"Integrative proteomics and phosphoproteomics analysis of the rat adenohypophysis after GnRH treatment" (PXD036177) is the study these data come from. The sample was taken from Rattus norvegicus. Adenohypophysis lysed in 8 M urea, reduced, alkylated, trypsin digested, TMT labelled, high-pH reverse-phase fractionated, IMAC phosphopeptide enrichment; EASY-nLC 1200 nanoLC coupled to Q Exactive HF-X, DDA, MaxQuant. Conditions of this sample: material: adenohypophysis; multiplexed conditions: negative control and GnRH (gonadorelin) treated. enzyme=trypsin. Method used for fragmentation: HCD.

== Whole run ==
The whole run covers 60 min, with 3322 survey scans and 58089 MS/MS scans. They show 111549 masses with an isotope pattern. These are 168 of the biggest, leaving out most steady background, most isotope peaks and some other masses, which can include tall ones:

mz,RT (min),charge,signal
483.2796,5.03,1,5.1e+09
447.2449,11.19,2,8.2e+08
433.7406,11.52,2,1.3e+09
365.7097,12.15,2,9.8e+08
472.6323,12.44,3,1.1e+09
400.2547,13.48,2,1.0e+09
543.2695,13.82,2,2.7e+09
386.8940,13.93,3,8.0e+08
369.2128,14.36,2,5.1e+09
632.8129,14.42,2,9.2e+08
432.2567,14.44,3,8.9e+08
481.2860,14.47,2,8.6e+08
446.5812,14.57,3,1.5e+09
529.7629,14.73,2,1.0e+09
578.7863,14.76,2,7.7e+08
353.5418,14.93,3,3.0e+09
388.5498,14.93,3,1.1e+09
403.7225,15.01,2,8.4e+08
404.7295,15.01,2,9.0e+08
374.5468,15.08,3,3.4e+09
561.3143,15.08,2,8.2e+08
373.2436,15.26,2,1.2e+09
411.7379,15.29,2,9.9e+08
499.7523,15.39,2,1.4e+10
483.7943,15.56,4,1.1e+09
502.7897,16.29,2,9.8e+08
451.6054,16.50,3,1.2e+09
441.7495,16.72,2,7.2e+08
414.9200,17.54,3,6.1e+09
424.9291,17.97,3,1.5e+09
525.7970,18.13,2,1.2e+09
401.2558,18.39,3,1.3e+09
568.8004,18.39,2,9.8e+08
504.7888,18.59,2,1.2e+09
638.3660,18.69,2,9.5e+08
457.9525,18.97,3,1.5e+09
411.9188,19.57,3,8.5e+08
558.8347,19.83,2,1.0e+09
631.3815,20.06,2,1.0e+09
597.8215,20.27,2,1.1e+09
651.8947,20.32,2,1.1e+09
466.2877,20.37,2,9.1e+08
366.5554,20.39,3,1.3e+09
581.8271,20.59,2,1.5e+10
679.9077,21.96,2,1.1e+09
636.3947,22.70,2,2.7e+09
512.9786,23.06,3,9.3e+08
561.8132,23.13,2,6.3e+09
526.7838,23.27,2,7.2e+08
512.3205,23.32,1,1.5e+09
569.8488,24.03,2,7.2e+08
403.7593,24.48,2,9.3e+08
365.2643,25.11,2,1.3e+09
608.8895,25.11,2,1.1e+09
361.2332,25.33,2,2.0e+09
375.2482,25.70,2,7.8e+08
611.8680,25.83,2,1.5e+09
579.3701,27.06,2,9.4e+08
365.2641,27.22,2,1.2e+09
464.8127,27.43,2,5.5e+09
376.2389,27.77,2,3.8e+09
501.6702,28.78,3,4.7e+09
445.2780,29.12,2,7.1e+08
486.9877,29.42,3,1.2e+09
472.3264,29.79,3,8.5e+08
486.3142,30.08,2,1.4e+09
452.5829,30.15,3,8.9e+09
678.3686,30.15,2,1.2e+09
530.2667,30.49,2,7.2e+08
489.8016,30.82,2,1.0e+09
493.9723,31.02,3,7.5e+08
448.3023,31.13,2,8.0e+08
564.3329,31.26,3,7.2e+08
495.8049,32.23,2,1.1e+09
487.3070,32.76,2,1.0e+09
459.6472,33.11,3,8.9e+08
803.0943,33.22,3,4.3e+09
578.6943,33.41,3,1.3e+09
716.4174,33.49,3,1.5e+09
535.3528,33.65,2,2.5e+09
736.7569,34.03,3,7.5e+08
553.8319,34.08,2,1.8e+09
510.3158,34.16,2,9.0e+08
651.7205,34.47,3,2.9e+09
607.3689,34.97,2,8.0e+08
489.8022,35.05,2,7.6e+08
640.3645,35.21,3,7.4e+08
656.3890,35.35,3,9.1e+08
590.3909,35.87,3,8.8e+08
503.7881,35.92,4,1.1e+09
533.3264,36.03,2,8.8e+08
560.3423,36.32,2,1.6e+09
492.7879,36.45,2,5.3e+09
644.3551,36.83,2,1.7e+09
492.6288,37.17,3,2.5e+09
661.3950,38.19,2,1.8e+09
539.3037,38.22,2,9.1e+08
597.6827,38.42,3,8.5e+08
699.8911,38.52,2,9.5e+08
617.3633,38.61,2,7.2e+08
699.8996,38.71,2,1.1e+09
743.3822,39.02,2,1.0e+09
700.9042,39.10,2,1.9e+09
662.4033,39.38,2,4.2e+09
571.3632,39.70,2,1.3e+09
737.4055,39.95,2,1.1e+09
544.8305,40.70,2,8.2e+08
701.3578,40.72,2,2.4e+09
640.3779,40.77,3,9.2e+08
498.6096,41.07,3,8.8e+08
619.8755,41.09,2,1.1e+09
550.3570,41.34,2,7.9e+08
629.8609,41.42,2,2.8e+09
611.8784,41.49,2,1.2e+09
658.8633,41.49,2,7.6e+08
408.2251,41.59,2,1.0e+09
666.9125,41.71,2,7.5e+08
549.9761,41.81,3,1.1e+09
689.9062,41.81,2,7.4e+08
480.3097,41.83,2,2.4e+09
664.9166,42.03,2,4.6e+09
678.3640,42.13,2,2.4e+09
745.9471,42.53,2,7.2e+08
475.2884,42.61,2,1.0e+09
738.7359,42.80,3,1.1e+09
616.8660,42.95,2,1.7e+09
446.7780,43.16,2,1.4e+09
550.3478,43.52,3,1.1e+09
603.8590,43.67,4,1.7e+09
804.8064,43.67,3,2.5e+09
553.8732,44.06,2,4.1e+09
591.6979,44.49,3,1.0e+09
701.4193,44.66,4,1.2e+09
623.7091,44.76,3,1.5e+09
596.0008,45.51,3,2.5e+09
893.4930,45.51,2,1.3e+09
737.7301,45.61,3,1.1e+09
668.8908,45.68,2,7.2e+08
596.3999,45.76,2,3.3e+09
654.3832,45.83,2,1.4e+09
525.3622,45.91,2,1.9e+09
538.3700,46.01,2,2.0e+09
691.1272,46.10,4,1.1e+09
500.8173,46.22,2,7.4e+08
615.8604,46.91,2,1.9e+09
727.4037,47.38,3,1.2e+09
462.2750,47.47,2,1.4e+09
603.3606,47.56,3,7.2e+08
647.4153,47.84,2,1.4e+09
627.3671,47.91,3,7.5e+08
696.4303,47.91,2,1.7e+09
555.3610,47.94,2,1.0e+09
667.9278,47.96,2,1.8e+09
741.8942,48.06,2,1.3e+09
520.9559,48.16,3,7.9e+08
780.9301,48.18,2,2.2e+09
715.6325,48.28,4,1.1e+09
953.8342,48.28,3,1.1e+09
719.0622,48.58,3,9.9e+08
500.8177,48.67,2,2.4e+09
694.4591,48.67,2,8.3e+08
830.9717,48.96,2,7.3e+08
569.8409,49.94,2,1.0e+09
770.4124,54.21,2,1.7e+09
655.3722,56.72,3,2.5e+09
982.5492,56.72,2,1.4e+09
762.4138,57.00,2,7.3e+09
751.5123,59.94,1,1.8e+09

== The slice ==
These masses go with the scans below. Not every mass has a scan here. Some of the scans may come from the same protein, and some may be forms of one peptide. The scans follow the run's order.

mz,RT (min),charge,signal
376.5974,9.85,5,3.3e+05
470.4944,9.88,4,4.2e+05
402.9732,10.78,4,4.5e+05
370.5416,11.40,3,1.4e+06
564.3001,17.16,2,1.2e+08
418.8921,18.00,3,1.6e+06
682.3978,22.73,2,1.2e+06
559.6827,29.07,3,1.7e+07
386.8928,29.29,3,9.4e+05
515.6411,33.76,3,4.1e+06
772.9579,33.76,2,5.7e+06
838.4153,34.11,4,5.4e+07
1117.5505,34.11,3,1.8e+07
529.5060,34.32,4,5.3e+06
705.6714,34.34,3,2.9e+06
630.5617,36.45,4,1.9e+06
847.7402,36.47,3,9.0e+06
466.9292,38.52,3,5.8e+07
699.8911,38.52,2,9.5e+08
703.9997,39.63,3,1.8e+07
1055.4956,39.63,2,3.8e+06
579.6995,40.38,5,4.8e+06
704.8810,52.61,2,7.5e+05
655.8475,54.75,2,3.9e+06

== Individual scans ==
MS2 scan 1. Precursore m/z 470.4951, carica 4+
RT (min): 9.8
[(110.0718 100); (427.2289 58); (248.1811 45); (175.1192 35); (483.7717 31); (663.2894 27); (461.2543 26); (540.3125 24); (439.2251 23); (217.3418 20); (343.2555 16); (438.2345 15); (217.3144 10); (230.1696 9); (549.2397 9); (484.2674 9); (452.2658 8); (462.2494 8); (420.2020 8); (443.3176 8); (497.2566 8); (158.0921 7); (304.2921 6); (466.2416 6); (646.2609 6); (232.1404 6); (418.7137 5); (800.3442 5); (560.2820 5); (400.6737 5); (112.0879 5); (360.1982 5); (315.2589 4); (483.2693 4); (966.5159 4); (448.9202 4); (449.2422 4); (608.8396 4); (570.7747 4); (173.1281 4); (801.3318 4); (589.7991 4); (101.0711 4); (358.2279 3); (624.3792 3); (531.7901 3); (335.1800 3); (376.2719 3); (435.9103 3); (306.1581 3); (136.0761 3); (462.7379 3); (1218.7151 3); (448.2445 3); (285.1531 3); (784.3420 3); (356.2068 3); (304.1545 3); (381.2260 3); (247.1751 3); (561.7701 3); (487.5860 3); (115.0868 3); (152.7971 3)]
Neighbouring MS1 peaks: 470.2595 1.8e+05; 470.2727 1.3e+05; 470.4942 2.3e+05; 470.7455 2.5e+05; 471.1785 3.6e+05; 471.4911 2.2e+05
What each peak is:
y(1): 175.1192
y(2): 306.1581
y(3): 420.2020
y(4): 549.2397
y(5): 663.2894
y(6): 800.3442
y(6)++: 400.6737
b(3): 624.3792
b(5)++: 427.2289
b(5)+++: 285.1531
b(6): 966.5159
b(6)++: 483.7717
b(7)++: 540.3125
b(8)++: 608.8396
y(1)-NH3: 158.0921
y(5)-NH3: 646.2609
b(5)-NH3++: 418.7137
b(7)-NH3++: 531.7901
precursor-NH3++++: 466.2416
immonium H: 110.0718
immonium R-NH3: 112.0879
intact tag: 230.1696
Matches:
* [TMT6plex]-RTHNDIIHNENMR (99%)
Source protein: Ezrin (Ezr, P31977)

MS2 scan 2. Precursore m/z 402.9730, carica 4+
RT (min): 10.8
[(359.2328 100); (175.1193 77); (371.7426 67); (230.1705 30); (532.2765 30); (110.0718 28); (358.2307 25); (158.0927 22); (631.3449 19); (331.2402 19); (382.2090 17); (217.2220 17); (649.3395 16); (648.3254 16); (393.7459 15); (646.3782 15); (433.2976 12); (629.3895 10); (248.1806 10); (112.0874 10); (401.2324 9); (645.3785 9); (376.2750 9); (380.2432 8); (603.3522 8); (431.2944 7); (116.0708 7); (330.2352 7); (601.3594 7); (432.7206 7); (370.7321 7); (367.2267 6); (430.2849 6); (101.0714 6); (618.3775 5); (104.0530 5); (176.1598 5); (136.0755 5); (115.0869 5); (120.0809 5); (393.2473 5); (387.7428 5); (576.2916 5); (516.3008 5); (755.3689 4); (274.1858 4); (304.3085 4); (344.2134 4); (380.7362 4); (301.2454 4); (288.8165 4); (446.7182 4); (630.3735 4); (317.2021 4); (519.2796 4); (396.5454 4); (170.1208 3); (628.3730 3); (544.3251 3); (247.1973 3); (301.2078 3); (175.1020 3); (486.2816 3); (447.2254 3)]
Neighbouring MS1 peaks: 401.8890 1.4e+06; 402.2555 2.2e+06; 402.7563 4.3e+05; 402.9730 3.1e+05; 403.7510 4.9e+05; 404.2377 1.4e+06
What each peak is:
y(1): 376.2750
y(2): 433.2976
y(4): 618.3775
b(1): 367.2267
b(4): 755.3689
b(5)++: 446.7182
y(3)-NH3: 544.3251
immonium Q: 101.0714
immonium H: 110.0718
intact tag: 230.1705
Matches:
* [TMT6plex]-HVEC[Carbamidomethyl]HVGQGK[TMT6plex] (99%)
Source protein: Zinc finger protein 407 (Zfp407, A0ABK0M0F6)

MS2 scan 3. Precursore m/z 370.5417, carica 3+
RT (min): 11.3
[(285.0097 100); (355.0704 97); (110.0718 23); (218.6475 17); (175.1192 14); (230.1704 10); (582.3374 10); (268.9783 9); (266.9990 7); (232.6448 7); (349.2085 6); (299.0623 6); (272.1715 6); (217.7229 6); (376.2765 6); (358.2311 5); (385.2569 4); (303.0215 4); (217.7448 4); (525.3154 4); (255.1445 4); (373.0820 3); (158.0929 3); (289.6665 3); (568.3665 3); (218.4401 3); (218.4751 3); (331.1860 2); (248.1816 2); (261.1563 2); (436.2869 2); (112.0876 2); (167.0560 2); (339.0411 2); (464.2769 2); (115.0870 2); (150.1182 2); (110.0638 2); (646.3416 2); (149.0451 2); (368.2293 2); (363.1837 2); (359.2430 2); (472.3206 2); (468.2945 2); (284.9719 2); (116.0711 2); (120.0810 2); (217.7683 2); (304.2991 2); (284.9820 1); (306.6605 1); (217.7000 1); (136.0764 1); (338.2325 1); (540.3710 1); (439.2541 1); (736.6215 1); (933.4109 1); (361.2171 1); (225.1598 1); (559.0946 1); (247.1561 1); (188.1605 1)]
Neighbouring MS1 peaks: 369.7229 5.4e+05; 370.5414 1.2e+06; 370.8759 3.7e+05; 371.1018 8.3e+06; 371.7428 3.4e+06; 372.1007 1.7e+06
What each peak is:
y(1): 175.1192
y(2): 272.1715
y(3): 385.2569
y(6): 646.3416
b(2): 464.2769
b(2)++: 232.6448
b(3)++: 261.1563
b(4)++: 289.6665
b(5)++: 363.1837
y(1)-NH3: 158.0929
y(2)-NH3: 255.1445
y(3)-NH3: 368.2293
y(4)-CH4SO: 468.2945
y(5)-CH4SO: 525.3154
y(6)-CH4SO: 582.3374
a(2): 436.2869
precursor-CH4SO+++: 349.2085
immonium H: 110.0718
immonium R-NH3: 112.0876
intact tag: 230.1704
Matches:
* [TMT6plex]-PHGGM[Oxidation]LPR (80%)
Source protein: Mitochondrial ribosomal protein S18A (Mrps18a, Q6PDU2), if the peptide is right

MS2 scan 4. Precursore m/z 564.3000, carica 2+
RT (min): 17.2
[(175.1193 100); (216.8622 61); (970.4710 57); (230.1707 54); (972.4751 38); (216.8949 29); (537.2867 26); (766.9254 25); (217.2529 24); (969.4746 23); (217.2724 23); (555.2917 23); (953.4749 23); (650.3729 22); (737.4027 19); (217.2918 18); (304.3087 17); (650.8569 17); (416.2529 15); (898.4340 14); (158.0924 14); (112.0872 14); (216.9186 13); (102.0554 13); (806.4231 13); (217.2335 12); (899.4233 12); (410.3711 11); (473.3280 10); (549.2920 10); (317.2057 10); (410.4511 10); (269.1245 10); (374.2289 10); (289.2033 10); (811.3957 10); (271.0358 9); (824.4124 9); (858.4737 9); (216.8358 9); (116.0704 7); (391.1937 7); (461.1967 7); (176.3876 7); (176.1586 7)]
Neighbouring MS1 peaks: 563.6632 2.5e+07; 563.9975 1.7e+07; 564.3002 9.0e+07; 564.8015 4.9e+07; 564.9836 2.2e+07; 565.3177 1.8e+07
What each peak is:
y(1): 175.1193
y(3): 391.1937
y(7): 811.3957
b(1): 317.2057
b(2): 374.2289
b(3): 537.2867
b(4): 650.3729
b(5): 737.4027
b(7): 953.4749
y(1)-NH3: 158.0924
y(4)-NH3: 461.1967
b(6)-H2O: 806.4231
a(1): 289.2033
precursor-H2O++: 555.2917
immonium E: 102.0554
immonium R-NH3: 112.0872
intact tag: 230.1707
Matches:
* [TMT6plex]-SGYLSSER (98%)
Source protein: Ezrin (Ezr, P31977)

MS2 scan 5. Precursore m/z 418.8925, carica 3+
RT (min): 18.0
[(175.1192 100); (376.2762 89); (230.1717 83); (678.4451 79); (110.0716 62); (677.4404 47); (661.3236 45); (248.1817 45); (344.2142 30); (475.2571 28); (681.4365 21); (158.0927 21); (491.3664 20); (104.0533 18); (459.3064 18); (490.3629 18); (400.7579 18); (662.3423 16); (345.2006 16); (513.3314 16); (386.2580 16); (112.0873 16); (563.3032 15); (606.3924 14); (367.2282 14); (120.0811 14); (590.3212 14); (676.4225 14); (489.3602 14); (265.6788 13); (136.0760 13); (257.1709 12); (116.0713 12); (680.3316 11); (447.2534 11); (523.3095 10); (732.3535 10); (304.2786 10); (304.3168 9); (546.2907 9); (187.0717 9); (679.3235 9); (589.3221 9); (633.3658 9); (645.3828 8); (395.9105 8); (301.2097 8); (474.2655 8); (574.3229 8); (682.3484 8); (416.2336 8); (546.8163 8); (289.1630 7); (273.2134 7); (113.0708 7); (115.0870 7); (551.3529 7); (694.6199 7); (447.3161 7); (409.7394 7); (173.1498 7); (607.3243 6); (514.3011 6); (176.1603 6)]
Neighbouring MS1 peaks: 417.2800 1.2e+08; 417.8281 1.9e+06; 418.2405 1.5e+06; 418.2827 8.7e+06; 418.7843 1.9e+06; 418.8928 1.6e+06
What each peak is:
y(1): 376.2762
y(2): 523.3095
b(1): 344.2142
b(2): 475.2571
b(3): 546.2907
b(4): 661.3236
b(5): 732.3535
y(3)-NH3++: 289.1630
a(2): 447.2534
immonium M: 104.0533
intact tag: 230.1717
Matches:
* [TMT6plex]-NMADAM[Oxidation]K[TMT6plex] (99%)
Source protein: ATP-citrate synthase (Acly, P16638)

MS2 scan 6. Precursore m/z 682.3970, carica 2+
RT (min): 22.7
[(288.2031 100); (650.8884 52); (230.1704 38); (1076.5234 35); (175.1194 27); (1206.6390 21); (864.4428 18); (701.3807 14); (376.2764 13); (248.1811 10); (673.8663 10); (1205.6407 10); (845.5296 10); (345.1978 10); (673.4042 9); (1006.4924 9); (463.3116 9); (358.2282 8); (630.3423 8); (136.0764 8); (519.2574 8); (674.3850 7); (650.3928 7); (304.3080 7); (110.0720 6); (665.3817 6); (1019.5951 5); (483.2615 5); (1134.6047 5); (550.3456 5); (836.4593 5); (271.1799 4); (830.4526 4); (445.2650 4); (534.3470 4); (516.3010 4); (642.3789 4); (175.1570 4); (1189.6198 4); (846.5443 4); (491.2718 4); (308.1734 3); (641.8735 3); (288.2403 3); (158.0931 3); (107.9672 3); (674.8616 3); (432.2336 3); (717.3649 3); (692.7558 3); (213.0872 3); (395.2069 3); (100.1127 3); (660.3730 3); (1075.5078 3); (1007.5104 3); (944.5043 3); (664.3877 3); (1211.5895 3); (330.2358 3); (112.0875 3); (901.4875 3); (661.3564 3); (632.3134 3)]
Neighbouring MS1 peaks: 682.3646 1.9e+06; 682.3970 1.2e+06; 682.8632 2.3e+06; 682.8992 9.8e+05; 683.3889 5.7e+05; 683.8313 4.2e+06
What each peak is:
y(1): 376.2764
y(2): 463.3116
y(3): 534.3470
y(6): 845.5296
y(8): 1019.5951
b(1): 345.1978
b(2): 432.2336
b(3): 519.2574
b(5): 717.3649
b(6): 830.4526
b(7): 901.4875
a(3): 491.2718
intact tag: 230.1704
Matches:
* [TMT6plex]-DSSPTLASK[TMT6plex] (90%)
Source protein: Signal-induced proliferation-associated 1-like protein 1 (Sipa1l1, O35412)

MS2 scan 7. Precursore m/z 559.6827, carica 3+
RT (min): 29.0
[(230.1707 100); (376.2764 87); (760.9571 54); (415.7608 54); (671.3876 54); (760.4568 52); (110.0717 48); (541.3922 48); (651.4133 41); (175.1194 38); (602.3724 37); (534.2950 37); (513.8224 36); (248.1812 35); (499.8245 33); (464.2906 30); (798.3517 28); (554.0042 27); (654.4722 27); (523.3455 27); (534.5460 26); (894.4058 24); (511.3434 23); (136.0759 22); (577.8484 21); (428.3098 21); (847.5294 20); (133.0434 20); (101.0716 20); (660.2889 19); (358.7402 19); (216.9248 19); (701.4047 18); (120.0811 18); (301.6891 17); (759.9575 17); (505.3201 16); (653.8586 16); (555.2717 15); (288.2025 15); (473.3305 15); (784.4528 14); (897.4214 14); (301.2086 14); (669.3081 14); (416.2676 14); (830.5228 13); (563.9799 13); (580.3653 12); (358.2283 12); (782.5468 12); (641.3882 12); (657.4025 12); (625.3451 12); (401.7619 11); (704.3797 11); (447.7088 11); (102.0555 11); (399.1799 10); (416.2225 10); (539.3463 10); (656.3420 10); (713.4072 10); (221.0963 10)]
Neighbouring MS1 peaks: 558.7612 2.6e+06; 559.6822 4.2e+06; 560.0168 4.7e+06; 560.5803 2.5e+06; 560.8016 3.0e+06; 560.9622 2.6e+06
What each peak is:
y(1): 376.2764
y(2): 523.3455
y(3): 651.4133
y(5): 847.5294
b(2)++: 358.7402
b(3): 830.5228
b(3)++: 415.7608
b(4)++: 464.2906
b(5)++: 513.8224
b(6)++: 577.8484
precursor-NH3+++: 554.0042
immonium Q: 101.0716
immonium E: 102.0555
immonium F: 120.0811
intact tag: 230.1707
Matches:
* [TMT6plex]-K[TMT6plex]ENPVQFK[TMT6plex] (99%)
Source protein: Ezrin (Ezr, P31977)

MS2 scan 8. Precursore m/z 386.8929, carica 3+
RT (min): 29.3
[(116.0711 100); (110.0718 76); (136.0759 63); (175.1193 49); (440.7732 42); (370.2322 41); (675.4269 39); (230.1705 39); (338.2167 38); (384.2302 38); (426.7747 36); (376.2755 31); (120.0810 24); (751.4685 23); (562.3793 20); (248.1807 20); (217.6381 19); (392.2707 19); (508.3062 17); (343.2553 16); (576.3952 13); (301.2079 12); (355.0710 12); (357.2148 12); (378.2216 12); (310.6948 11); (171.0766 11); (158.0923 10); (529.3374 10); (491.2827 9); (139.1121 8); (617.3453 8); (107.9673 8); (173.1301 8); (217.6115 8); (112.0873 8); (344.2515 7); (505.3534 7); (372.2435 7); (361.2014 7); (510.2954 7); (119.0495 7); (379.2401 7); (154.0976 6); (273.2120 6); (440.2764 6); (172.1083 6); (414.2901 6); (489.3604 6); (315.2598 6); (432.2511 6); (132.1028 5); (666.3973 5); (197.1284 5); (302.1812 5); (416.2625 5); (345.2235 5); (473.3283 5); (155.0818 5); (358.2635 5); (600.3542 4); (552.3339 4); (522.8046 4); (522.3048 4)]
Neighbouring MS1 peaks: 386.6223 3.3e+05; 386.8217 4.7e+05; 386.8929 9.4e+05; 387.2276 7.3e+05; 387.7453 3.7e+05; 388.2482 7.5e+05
What each peak is:
y(1): 116.0711
b(3)++: 310.6948
b(4)++: 384.2302
b(5)++: 440.7732
b(6)++: 522.3048
b(3)-NH3++: 302.1812
immonium H: 110.0718
immonium R-NH3: 112.0873
immonium F: 120.0810
immonium Y: 136.0759
intact tag: 230.1705
b(6)++ isotope: 522.8046
Matches:
* [TMT6plex]-RPHFLYP (90%)
Source protein: Clusterin (Clu, P05371)

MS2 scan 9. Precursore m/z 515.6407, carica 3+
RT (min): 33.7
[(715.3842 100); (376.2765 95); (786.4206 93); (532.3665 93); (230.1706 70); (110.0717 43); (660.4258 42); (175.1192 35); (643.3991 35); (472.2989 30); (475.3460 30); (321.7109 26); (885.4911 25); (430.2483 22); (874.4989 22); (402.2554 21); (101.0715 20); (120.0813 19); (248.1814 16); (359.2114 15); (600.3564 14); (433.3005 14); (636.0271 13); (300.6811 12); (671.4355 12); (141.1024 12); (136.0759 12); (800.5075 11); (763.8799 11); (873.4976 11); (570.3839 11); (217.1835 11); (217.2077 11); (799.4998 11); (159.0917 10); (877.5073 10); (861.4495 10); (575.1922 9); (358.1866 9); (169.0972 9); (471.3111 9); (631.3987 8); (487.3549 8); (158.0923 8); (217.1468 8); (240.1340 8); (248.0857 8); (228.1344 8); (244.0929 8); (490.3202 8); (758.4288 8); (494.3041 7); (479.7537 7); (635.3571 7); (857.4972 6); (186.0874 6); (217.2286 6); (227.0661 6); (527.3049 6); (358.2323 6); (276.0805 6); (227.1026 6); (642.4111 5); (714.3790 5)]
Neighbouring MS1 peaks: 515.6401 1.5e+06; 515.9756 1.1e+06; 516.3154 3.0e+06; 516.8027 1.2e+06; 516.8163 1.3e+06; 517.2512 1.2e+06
What each peak is:
y(1): 376.2765
y(2): 475.3460
y(3): 532.3665
y(4): 660.4258
b(1): 359.2114
b(2): 472.2989
b(3): 600.3564
b(4): 715.3842
b(5): 786.4206
b(6): 885.4911
y(4)-H2O: 642.4111
y(4)-NH3: 643.3991
a(5): 758.4288
a(6): 857.4972
internal QG-CO: 158.0923
internal QG: 186.0874
internal VQ: 228.1344
internal QN[Deamidated]: 244.0929
immonium Q: 101.0715
intact tag: 230.1706
Matches:
* [TMT6plex]-EIQN[Deamidated]AVQGVK[TMT6plex] (99%)
Source protein: Clusterin (Clu, P05371)

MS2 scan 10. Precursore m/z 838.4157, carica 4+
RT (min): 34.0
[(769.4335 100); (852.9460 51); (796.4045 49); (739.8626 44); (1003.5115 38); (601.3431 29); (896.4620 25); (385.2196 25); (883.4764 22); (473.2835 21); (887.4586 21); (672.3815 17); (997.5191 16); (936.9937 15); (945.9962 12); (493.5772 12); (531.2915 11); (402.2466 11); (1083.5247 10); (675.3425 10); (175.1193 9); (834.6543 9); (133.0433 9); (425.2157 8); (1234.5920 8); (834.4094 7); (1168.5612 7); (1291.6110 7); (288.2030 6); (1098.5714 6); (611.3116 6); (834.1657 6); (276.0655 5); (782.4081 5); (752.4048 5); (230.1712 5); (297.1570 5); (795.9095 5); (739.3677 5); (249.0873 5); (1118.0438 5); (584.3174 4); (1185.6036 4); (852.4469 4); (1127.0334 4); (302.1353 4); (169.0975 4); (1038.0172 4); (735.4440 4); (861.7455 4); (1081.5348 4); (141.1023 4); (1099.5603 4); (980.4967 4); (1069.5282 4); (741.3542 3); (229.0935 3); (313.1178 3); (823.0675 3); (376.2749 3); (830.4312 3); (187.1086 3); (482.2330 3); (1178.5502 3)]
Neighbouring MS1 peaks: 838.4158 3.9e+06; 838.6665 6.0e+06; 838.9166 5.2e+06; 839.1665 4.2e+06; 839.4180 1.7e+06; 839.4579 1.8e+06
What each peak is:
y(1): 175.1193
y(2): 288.2030
y(3): 402.2466
y(4): 473.2835
y(5): 601.3431
y(6): 672.3815
y(7): 769.4335
y(7)++: 385.2196
y(8): 883.4764
y(9): 997.5191
y(10): 1098.5714
y(11): 1185.6036
b(5)++: 531.2915
b(6)++: 611.3116
b(7)++: 675.3425
b(8)++: 739.8626
b(9)++: 796.4045
b(10)++: 852.9460
b(11)++: 896.4620
b(12)++: 945.9962
b(13)++: 1003.5115
b(14)++: 1083.5247
b(15)++: 1127.0334
b(17)++: 1234.5920
b(18)++: 1291.6110
y(5)-NH3: 584.3174
y(7)-NH3: 752.4048
y(9)-NH3: 980.4967
y(10)-NH3: 1081.5348
b(11)-H2O++: 887.4586
b(12)-H2O++: 936.9937
b(15)-H2O++: 1118.0438
precursor-NH3++++: 834.1657
internal PA-CO: 141.1023
internal PA: 169.0975
internal SV: 187.1086
internal NN: 229.0935
internal DC[Carbamidomethyl]: 276.0655
internal PAQ: 297.1570
internal SVD: 302.1353
internal PAQAN: 482.2330
immonium C(cam): 133.0433
intact tag: 230.1712
precursor-NH3++++ isotope: 834.4094
precursor-NH3++++ 2nd isotope: 834.6543
Matches:
* [TMT6plex]-GQC[Carbamidomethyl]EK[TMT6plex]C[Carbamidomethyl]QEILSVDC[Carbamidomethyl]STNNPAQANLR (99%)
Source protein: Clusterin (Clu, P05371)

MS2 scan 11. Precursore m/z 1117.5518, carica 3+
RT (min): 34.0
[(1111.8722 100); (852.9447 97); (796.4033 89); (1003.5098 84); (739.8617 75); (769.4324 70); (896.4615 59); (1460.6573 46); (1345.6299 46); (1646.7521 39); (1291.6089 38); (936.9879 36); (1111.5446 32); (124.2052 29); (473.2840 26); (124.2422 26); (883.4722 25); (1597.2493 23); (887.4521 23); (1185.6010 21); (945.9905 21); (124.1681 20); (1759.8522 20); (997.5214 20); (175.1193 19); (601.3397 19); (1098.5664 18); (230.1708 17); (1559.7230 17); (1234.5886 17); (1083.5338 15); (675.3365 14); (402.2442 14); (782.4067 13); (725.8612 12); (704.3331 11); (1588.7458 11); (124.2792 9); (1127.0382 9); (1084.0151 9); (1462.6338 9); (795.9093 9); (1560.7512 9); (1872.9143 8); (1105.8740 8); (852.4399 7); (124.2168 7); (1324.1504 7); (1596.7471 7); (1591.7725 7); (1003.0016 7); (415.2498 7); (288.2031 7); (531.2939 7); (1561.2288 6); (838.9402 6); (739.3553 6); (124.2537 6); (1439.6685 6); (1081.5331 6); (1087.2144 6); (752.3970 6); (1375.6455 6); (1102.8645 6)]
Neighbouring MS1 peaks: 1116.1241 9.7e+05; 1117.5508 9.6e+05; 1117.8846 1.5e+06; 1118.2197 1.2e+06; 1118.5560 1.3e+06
Same neutral mass as scan 10, at another charge and at about the same time. The peaks in common include that scan's y(3), y(4), y(5), y(7), y(8), y(9), y(10) and y(11).
What each peak is:
y(1): 175.1193
y(2): 288.2031
y(3): 402.2442
y(4): 473.2840
y(5): 601.3397
y(7): 769.4324
y(8): 883.4722
y(9): 997.5214
y(10): 1098.5664
y(11): 1185.6010
y(12): 1345.6299
y(13): 1460.6573
y(14): 1559.7230
y(15): 1646.7521
y(16): 1759.8522
y(17): 1872.9143
y(21)++: 1324.1504
b(2): 415.2498
b(4): 704.3331
b(5)++: 531.2939
b(7)++: 675.3365
b(8)++: 739.8617
b(9)++: 796.4033
b(10)++: 852.9447
b(11)++: 896.4615
b(12)++: 945.9905
b(13)++: 1003.5098
b(14)++: 1083.5338
b(15)++: 1127.0382
b(17)++: 1234.5886
b(18)++: 1291.6089
b(20)++: 1375.6455
b(21)++: 1439.6685
b(24)++: 1588.7458
y(7)-NH3: 752.3970
y(10)-NH3: 1081.5331
b(11)-H2O++: 887.4521
b(12)-H2O++: 936.9879
precursor-H2O+++: 1111.5446
precursor-NH3+++: 1111.8722
intact tag: 230.1708
Matches:
* [TMT6plex]-GQC[Carbamidomethyl]EK[TMT6plex]C[Carbamidomethyl]QEILSVDC[Carbamidomethyl]STNNPAQANLR (99%)
Source protein: Clusterin (Clu, P05371)

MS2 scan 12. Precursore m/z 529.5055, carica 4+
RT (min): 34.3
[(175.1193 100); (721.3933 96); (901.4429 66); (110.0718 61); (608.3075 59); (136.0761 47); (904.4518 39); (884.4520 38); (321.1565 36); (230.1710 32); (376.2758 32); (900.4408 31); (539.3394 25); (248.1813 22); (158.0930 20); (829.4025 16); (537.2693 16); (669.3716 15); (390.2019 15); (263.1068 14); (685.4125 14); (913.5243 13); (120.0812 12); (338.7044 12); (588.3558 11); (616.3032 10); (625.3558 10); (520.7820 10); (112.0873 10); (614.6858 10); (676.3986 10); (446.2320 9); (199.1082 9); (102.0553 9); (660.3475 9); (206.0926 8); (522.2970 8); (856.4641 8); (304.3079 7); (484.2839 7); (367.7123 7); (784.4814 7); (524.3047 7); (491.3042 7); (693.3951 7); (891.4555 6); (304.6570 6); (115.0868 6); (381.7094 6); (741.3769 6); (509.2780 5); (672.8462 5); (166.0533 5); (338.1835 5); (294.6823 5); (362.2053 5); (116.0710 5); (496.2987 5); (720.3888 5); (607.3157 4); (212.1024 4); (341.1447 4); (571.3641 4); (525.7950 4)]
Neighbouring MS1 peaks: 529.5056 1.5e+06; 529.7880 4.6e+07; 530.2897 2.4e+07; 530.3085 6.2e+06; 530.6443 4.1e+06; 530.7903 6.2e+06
What each peak is:
y(1): 166.0533
y(2): 263.1068
b(2): 524.3047
b(3): 625.3558
b(4)++: 381.7094
b(5): 891.4555
b(5)++: 446.2320
b(8)++: 616.3032
b(9)++: 672.8462
b(10)++: 741.3769
y(2)-CH4SO: 199.1082
immonium E: 102.0553
immonium H: 110.0718
immonium F: 120.0812
intact tag: 230.1710
Matches:
* [TMT6plex]-FFTHEPQDIHHFSPM[Oxidation] (75%)
Source protein: Clusterin (Clu, P05371), if the peptide is right

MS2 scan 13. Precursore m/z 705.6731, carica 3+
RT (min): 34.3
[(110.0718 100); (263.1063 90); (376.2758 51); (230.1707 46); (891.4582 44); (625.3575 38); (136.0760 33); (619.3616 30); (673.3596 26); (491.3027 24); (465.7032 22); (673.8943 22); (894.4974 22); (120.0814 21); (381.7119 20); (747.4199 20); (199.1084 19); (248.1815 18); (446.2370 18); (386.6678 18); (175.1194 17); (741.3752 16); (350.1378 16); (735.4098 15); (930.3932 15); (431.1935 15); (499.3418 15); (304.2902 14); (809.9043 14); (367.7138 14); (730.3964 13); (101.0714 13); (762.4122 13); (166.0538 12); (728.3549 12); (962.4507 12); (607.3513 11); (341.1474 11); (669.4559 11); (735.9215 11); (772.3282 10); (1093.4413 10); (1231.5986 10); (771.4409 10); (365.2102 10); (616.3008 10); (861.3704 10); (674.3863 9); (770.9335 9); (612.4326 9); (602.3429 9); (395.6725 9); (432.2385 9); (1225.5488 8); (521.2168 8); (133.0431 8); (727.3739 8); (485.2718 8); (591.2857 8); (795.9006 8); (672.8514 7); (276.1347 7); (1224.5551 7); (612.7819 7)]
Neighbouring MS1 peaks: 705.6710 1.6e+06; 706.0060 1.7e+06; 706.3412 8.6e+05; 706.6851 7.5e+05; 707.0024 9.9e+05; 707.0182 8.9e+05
What each peak is:
y(1): 166.0538
y(2): 263.1063
y(3): 350.1378
y(10): 1224.5551
y(10)++: 612.7819
b(3): 625.3575
b(4): 762.4122
b(4)++: 381.7119
b(5): 891.4582
b(5)++: 446.2370
b(8): 1231.5986
b(8)++: 616.3008
b(9)++: 672.8514
b(10)++: 741.3752
b(11)++: 809.9043
y(2)-CH4SO: 199.1084
y(14)-NH3++: 861.3704
b(3)-H2O: 607.3513
internal PQD: 341.1474
internal PQDIHH: 728.3549
immonium Q: 101.0714
immonium H: 110.0718
immonium F: 120.0814
intact tag: 230.1707
y(10) isotope: 1225.5488
Matches:
* [TMT6plex]-FFTHEPQDIHHFSPM[Oxidation] (99%)
Source protein: Clusterin (Clu, P05371)

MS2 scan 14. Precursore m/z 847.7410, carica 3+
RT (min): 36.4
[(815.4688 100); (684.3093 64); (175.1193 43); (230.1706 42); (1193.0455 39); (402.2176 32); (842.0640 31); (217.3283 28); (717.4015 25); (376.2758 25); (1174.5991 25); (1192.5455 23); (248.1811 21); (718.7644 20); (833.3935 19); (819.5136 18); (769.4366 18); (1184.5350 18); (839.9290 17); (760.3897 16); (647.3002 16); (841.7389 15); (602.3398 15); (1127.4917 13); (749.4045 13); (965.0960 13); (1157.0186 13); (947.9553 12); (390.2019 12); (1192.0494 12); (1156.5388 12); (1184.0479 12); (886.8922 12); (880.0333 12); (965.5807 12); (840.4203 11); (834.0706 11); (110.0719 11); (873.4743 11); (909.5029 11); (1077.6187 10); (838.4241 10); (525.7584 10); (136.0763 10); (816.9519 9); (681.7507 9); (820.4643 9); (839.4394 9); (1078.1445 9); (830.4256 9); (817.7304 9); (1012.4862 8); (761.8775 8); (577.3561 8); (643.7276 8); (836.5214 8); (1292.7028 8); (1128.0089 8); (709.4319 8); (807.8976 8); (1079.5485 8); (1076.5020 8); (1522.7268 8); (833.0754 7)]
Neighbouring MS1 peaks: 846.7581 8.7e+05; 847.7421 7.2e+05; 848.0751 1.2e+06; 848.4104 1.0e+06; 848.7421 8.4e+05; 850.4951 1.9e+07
What each peak is: nothing assigned
Matches: no peptide assigned

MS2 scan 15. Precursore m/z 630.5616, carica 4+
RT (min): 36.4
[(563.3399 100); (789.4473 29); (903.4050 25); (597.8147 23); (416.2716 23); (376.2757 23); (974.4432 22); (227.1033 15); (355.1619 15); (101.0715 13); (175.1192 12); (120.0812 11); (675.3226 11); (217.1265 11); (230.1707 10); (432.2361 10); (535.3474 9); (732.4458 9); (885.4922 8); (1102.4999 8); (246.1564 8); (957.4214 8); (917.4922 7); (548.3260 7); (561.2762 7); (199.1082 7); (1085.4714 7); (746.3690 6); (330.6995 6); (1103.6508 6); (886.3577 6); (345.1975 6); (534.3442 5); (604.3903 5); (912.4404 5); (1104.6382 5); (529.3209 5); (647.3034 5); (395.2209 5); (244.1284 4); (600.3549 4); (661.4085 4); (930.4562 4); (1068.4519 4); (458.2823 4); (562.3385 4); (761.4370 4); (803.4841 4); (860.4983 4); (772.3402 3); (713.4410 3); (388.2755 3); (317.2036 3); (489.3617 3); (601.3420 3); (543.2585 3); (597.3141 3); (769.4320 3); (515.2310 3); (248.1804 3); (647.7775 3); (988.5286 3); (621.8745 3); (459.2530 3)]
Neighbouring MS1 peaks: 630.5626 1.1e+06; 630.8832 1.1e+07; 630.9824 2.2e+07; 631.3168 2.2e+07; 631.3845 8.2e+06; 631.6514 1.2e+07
Against scan 11, the neutral mass is about 831.42 Da lighter. The peaks in common include scan 11's y(1), y(5) and y(7).
What each peak is:
y(1): 175.1192
y(5): 601.3420
y(7): 769.4320
b(3): 647.3034
immonium Q: 101.0715
intact tag: 230.1707
Matches:
* [TMT6plex]-C[Carbamidomethyl]QEILSVDC[Carbamidomethyl]STNNPAQANLR (60%)
Source protein: Clusterin (Clu, P05371), if the peptide is right
Likely also present: [TMT6plex]-SVFPEQANNNEWAR (3+, m/z 630.98): y(2) 246.1564, b(2) 416.2716, y(3) 432.2361, y(4) 561.2762, b(3) 563.3399, y(5) 675.3226, y(7) 903.4050, b(6) 917.4922, y(8) 974.4432, b(7) 988.5286, y(9) 1102.4999

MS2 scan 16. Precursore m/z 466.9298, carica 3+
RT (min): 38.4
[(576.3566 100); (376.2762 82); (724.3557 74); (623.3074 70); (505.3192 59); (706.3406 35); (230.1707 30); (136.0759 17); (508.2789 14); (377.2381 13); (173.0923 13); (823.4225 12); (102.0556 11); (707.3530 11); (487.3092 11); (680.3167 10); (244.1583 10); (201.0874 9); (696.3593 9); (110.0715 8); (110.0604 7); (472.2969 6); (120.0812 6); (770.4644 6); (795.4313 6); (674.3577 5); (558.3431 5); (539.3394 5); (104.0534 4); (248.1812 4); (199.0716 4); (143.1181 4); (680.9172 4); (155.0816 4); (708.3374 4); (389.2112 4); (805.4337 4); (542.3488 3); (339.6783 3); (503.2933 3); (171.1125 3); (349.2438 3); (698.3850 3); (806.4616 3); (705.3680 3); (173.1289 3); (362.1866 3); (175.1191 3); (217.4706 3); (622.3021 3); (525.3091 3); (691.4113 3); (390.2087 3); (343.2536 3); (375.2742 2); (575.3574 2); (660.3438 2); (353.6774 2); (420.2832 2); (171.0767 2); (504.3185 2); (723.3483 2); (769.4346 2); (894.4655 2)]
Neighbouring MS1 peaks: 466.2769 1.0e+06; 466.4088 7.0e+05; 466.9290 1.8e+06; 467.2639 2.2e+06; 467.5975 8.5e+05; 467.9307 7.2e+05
What each peak is:
y(1): 376.2762
y(2): 505.3192
y(3): 576.3566
b(1): 377.2381
b(2): 508.2789
b(3): 623.3074
b(4): 724.3557
b(5): 823.4225
b(6): 894.4655
y(2)-H2O: 487.3092
y(2)-H2O++: 244.1583
y(3)-H2O: 558.3431
b(4)-H2O: 706.3406
a(1): 349.2438
a(4): 696.3593
a(5): 795.4313
internal VA-CO: 143.1181
internal VA: 171.1125
internal AE-CO: 173.0923
internal AE: 201.0874
immonium E: 102.0556
immonium M: 104.0534
immonium F: 120.0812
intact tag: 230.1707
Matches:
* [TMT6plex]-FMDTVAEK[TMT6plex] (99%)
Source protein: Clusterin (Clu, P05371)

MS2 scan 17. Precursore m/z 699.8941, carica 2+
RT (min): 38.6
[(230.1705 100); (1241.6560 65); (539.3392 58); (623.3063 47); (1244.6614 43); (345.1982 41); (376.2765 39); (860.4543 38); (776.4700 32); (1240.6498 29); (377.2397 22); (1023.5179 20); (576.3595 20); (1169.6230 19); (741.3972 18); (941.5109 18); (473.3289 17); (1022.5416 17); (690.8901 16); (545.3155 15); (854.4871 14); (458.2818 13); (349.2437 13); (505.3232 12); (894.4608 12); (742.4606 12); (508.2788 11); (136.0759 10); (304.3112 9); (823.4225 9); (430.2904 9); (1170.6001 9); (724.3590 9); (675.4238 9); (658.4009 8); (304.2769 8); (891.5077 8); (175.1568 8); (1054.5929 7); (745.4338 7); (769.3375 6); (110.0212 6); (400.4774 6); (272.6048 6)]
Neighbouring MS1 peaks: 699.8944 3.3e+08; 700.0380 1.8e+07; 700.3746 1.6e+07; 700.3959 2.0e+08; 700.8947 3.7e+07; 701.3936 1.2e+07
Same neutral mass as scan 16, in a different charge state and at about the same time. Shared peaks include scan 16's b(2), b(3), b(4), b(5), b(6), y(1), y(2) and y(3).
What each peak is:
y(1): 376.2765
y(2): 505.3232
y(3): 576.3595
y(4): 675.4238
y(5): 776.4700
y(6): 891.5077
y(7): 1022.5416
b(1): 377.2397
b(2): 508.2788
b(3): 623.3063
b(4): 724.3590
b(5): 823.4225
b(6): 894.4608
b(7): 1023.5179
y(4)-NH3: 658.4009
a(1): 349.2437
precursor-H2O++: 690.8901
intact tag: 230.1705
Matches:
* [TMT6plex]-FMDTVAEK[TMT6plex] (99%)
Source protein: Clusterin (Clu, P05371)

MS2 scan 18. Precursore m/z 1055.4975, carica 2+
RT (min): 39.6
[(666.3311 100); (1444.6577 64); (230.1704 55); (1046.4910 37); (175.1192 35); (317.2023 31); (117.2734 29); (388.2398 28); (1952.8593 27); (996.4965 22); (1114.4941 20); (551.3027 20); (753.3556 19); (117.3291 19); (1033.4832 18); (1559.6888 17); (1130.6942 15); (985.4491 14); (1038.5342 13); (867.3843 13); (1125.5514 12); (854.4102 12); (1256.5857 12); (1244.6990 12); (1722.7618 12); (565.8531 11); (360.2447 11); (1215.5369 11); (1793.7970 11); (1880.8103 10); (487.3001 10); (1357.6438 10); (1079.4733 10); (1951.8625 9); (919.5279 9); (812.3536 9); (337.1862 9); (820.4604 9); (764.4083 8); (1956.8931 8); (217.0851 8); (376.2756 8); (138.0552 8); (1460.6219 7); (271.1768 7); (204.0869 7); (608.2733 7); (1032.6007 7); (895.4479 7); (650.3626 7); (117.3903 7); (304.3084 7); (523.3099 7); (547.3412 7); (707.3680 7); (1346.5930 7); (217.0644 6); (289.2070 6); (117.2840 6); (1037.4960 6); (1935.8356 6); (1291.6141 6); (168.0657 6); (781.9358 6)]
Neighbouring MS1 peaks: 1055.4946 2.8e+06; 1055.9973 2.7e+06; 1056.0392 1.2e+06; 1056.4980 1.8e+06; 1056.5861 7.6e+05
What each peak is:
y(1): 175.1192
y(4): 487.3001
y(5): 650.3626
y(6): 764.4083
y(7): 895.4479
y(8): 996.4965
y(9): 1125.5514
y(10): 1256.5857
y(11): 1357.6438
y(12): 1444.6577
y(13): 1559.6888
y(14): 1722.7618
y(15): 1793.7970
b(1): 317.2023
b(2): 388.2398
b(3): 551.3027
b(4): 666.3311
b(5): 753.3556
b(6): 854.4102
b(7): 985.4491
b(8): 1114.4941
b(9): 1215.5369
b(10): 1346.5930
b(11): 1460.6219
y(2)-NH3: 271.1768
a(1): 289.2070
a(2): 360.2447
a(3): 523.3099
precursor-H2O++: 1046.4910
intact tag: 230.1704
Matches:
* [TMT6plex]-SAYDSTMETMNYAQIR (99%)
Source protein: ATP-citrate synthase (Acly, P16638)

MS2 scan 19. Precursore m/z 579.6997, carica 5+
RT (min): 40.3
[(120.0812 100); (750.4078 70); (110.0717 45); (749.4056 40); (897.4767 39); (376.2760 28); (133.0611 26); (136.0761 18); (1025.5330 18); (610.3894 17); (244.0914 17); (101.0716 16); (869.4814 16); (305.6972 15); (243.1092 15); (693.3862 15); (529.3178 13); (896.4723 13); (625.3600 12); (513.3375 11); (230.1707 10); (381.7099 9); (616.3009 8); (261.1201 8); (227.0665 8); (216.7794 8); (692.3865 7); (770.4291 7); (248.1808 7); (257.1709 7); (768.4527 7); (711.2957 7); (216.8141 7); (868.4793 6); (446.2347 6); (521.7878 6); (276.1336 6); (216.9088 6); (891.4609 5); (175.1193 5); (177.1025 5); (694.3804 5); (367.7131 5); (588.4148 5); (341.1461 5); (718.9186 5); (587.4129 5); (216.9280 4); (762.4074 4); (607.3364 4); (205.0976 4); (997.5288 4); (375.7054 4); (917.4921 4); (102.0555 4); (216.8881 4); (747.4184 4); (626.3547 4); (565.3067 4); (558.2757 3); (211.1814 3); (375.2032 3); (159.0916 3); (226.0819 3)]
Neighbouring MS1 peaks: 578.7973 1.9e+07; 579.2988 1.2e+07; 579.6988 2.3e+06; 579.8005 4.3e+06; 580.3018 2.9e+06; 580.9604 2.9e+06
Against scan 13, the neutral mass is about 779.46 Da heavier. Shared peaks include scan 13's b(3), b(4), b(4)++, b(5), b(5)++ and b(8)++.
What each peak is:
y(1): 376.2760
y(2): 513.3375
y(2)++: 257.1709
y(3): 610.3894
y(3)++: 305.6972
y(7)++: 521.7878
y(8)++: 565.3067
b(3): 625.3600
b(4): 762.4074
b(4)++: 381.7099
b(5): 891.4609
b(5)++: 446.2347
b(8)++: 616.3009
y(7)-NH3: 1025.5330
b(3)-H2O: 607.3364
internal PQD: 341.1461
immonium Q: 101.0716
immonium E: 102.0555
immonium H: 110.0717
immonium F: 120.0812
intact tag: 230.1707
Matches:
* [TMT6plex]-FFTHEPQDIHHFSPMGFPHK[TMT6plex] (90%)
Source protein: Clusterin (Clu, P05371)

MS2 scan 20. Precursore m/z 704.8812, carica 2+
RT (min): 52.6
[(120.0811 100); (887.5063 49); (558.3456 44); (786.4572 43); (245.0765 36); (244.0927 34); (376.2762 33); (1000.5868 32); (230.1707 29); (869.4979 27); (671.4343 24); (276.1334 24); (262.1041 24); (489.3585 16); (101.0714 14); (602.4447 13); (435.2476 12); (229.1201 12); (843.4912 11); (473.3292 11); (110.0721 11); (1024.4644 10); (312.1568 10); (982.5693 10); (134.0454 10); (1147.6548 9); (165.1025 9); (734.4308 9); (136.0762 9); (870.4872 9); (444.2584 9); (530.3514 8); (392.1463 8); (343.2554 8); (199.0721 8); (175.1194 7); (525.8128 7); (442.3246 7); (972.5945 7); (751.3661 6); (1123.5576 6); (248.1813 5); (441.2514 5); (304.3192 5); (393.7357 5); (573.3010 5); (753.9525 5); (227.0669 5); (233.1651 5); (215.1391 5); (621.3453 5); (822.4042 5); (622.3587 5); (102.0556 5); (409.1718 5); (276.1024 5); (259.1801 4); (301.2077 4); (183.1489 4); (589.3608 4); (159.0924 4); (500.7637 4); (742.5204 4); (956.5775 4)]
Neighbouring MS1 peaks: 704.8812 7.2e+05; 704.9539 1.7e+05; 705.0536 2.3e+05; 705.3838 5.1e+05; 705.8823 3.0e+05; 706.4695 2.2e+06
What each peak is:
y(1): 134.0454
y(2): 262.1041
y(3): 409.1718
b(1): 301.2077
b(4): 558.3456
b(5): 671.4343
b(6): 786.4572
b(7): 887.5063
b(8): 1000.5868
b(9): 1147.6548
y(2)-H2O: 244.0927
y(2)-NH3: 245.0765
y(3)-NH3: 392.1463
b(7)-H2O: 869.4979
b(8)-H2O: 982.5693
a(4): 530.3514
a(8): 972.5945
internal TL: 215.1391
internal ID: 229.1201
internal FQ: 276.1334
immonium Q: 101.0714
immonium F: 120.0811
intact tag: 230.1707
Matches:
* [TMT6plex]-ASGIIDTLFQD (99%)
Source protein: Clusterin (Clu, P05371)

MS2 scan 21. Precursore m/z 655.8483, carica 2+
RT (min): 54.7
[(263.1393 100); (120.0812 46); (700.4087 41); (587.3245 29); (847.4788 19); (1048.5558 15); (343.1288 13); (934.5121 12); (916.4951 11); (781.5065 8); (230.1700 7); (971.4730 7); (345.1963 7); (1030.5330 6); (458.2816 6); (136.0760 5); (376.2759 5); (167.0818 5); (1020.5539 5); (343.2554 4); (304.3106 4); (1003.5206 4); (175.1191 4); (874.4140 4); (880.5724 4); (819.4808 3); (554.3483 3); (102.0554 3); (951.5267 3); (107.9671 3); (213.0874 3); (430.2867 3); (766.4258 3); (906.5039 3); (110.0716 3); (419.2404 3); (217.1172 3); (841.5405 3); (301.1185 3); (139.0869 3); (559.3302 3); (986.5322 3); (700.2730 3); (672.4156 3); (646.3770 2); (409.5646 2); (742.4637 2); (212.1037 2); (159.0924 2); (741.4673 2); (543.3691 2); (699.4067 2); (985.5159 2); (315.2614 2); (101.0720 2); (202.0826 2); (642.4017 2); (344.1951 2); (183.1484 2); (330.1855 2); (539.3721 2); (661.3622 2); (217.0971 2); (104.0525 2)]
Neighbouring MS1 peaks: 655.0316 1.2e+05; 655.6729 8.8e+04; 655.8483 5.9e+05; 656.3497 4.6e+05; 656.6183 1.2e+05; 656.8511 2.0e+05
What each peak is:
y(2): 263.1393
b(1): 345.1963
b(2): 458.2816
b(3): 587.3245
b(4): 700.4087
b(5): 847.4788
b(6): 934.5121
b(7): 1048.5558
b(6)-H2O: 916.4951
b(7)-H2O: 1030.5330
a(2): 430.2867
a(3): 559.3302
a(4): 672.4156
a(5): 819.4808
a(7): 1020.5539
internal SN: 202.0826
internal NP: 212.1037
immonium E: 102.0554
immonium F: 120.0812
intact tag: 230.1700
Matches:
* [TMT6plex]-DLELFSNPF (99%)
Source protein: RCG25289 (Epm2aip1, A6I3J2)

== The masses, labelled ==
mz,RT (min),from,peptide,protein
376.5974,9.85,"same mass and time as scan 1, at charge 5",[TMT6plex]-RTHNDIIHNENMR,Ezr
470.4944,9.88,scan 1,[TMT6plex]-RTHNDIIHNENMR,Ezr
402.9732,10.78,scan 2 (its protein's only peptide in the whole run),[TMT6plex]-HVEC[Carbamidomethyl]HVGQGK[TMT6plex],Zfp407 (rests on one peptide)
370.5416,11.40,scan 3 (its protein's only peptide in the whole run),[TMT6plex]-PHGGM[Oxidation]LPR (uncertain),"Mrps18a, if the peptide is right (rests on one peptide)"
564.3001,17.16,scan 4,[TMT6plex]-SGYLSSER,Ezr
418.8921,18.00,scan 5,[TMT6plex]-NMADAM[Oxidation]K[TMT6plex],Acly
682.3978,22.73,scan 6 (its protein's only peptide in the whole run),[TMT6plex]-DSSPTLASK[TMT6plex],Sipa1l1 (rests on one peptide)
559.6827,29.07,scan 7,[TMT6plex]-K[TMT6plex]ENPVQFK[TMT6plex],Ezr
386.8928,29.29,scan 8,[TMT6plex]-RPHFLYP,Clu
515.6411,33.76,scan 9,[TMT6plex]-EIQN[Deamidated]AVQGVK[TMT6plex],Clu
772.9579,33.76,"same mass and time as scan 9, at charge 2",[TMT6plex]-EIQN[Deamidated]AVQGVK[TMT6plex],Clu
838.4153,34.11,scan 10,[TMT6plex]-GQC[Carbamidomethyl]EK[TMT6plex]C[Carbamidomethyl]QEILSVDC[Carbamidomethyl]STNNPAQANLR,Clu
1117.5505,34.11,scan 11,[TMT6plex]-GQC[Carbamidomethyl]EK[TMT6plex]C[Carbamidomethyl]QEILSVDC[Carbamidomethyl]STNNPAQANLR,Clu
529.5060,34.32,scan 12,[TMT6plex]-FFTHEPQDIHHFSPM[Oxidation] (uncertain),"Clu, if the peptide is right"
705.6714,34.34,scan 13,[TMT6plex]-FFTHEPQDIHHFSPM[Oxidation],Clu
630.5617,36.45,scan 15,[TMT6plex]-C[Carbamidomethyl]QEILSVDC[Carbamidomethyl]STNNPAQANLR (uncertain),"Clu, if the peptide is right"
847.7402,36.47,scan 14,unassigned,-
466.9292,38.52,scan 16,[TMT6plex]-FMDTVAEK[TMT6plex],Clu
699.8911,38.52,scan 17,[TMT6plex]-FMDTVAEK[TMT6plex],Clu
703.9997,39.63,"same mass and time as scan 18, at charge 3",[TMT6plex]-SAYDSTMETMNYAQIR,Acly
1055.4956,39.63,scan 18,[TMT6plex]-SAYDSTMETMNYAQIR,Acly
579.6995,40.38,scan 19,[TMT6plex]-FFTHEPQDIHHFSPMGFPHK[TMT6plex],Clu
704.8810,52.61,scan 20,[TMT6plex]-ASGIIDTLFQD,Clu
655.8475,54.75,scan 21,[TMT6plex]-DLELFSNPF,Epm2aip1

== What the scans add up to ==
- Scans 1, 4 and 7: 3 peptides of Ezrin (Ezr, P31977). These scans cover residues 72-79, 144-151 and 547-559 of its 586 residues.
- Scans 5 and 18: 2 peptides of ATP-citrate synthase (Acly, P16638). These scans cover residues 554-560 and 576-591 of its 1100 residues.
- Scans 8, 9, 10, 11, 13, 16, 17, 19 and 20: 7 peptides of Clusterin (Clu, P05371). These scans cover residues 44-53, 182-192, 194-220, 299-323 and 428-435 of its 447 residues. Scans 12 and 15 may belong here too.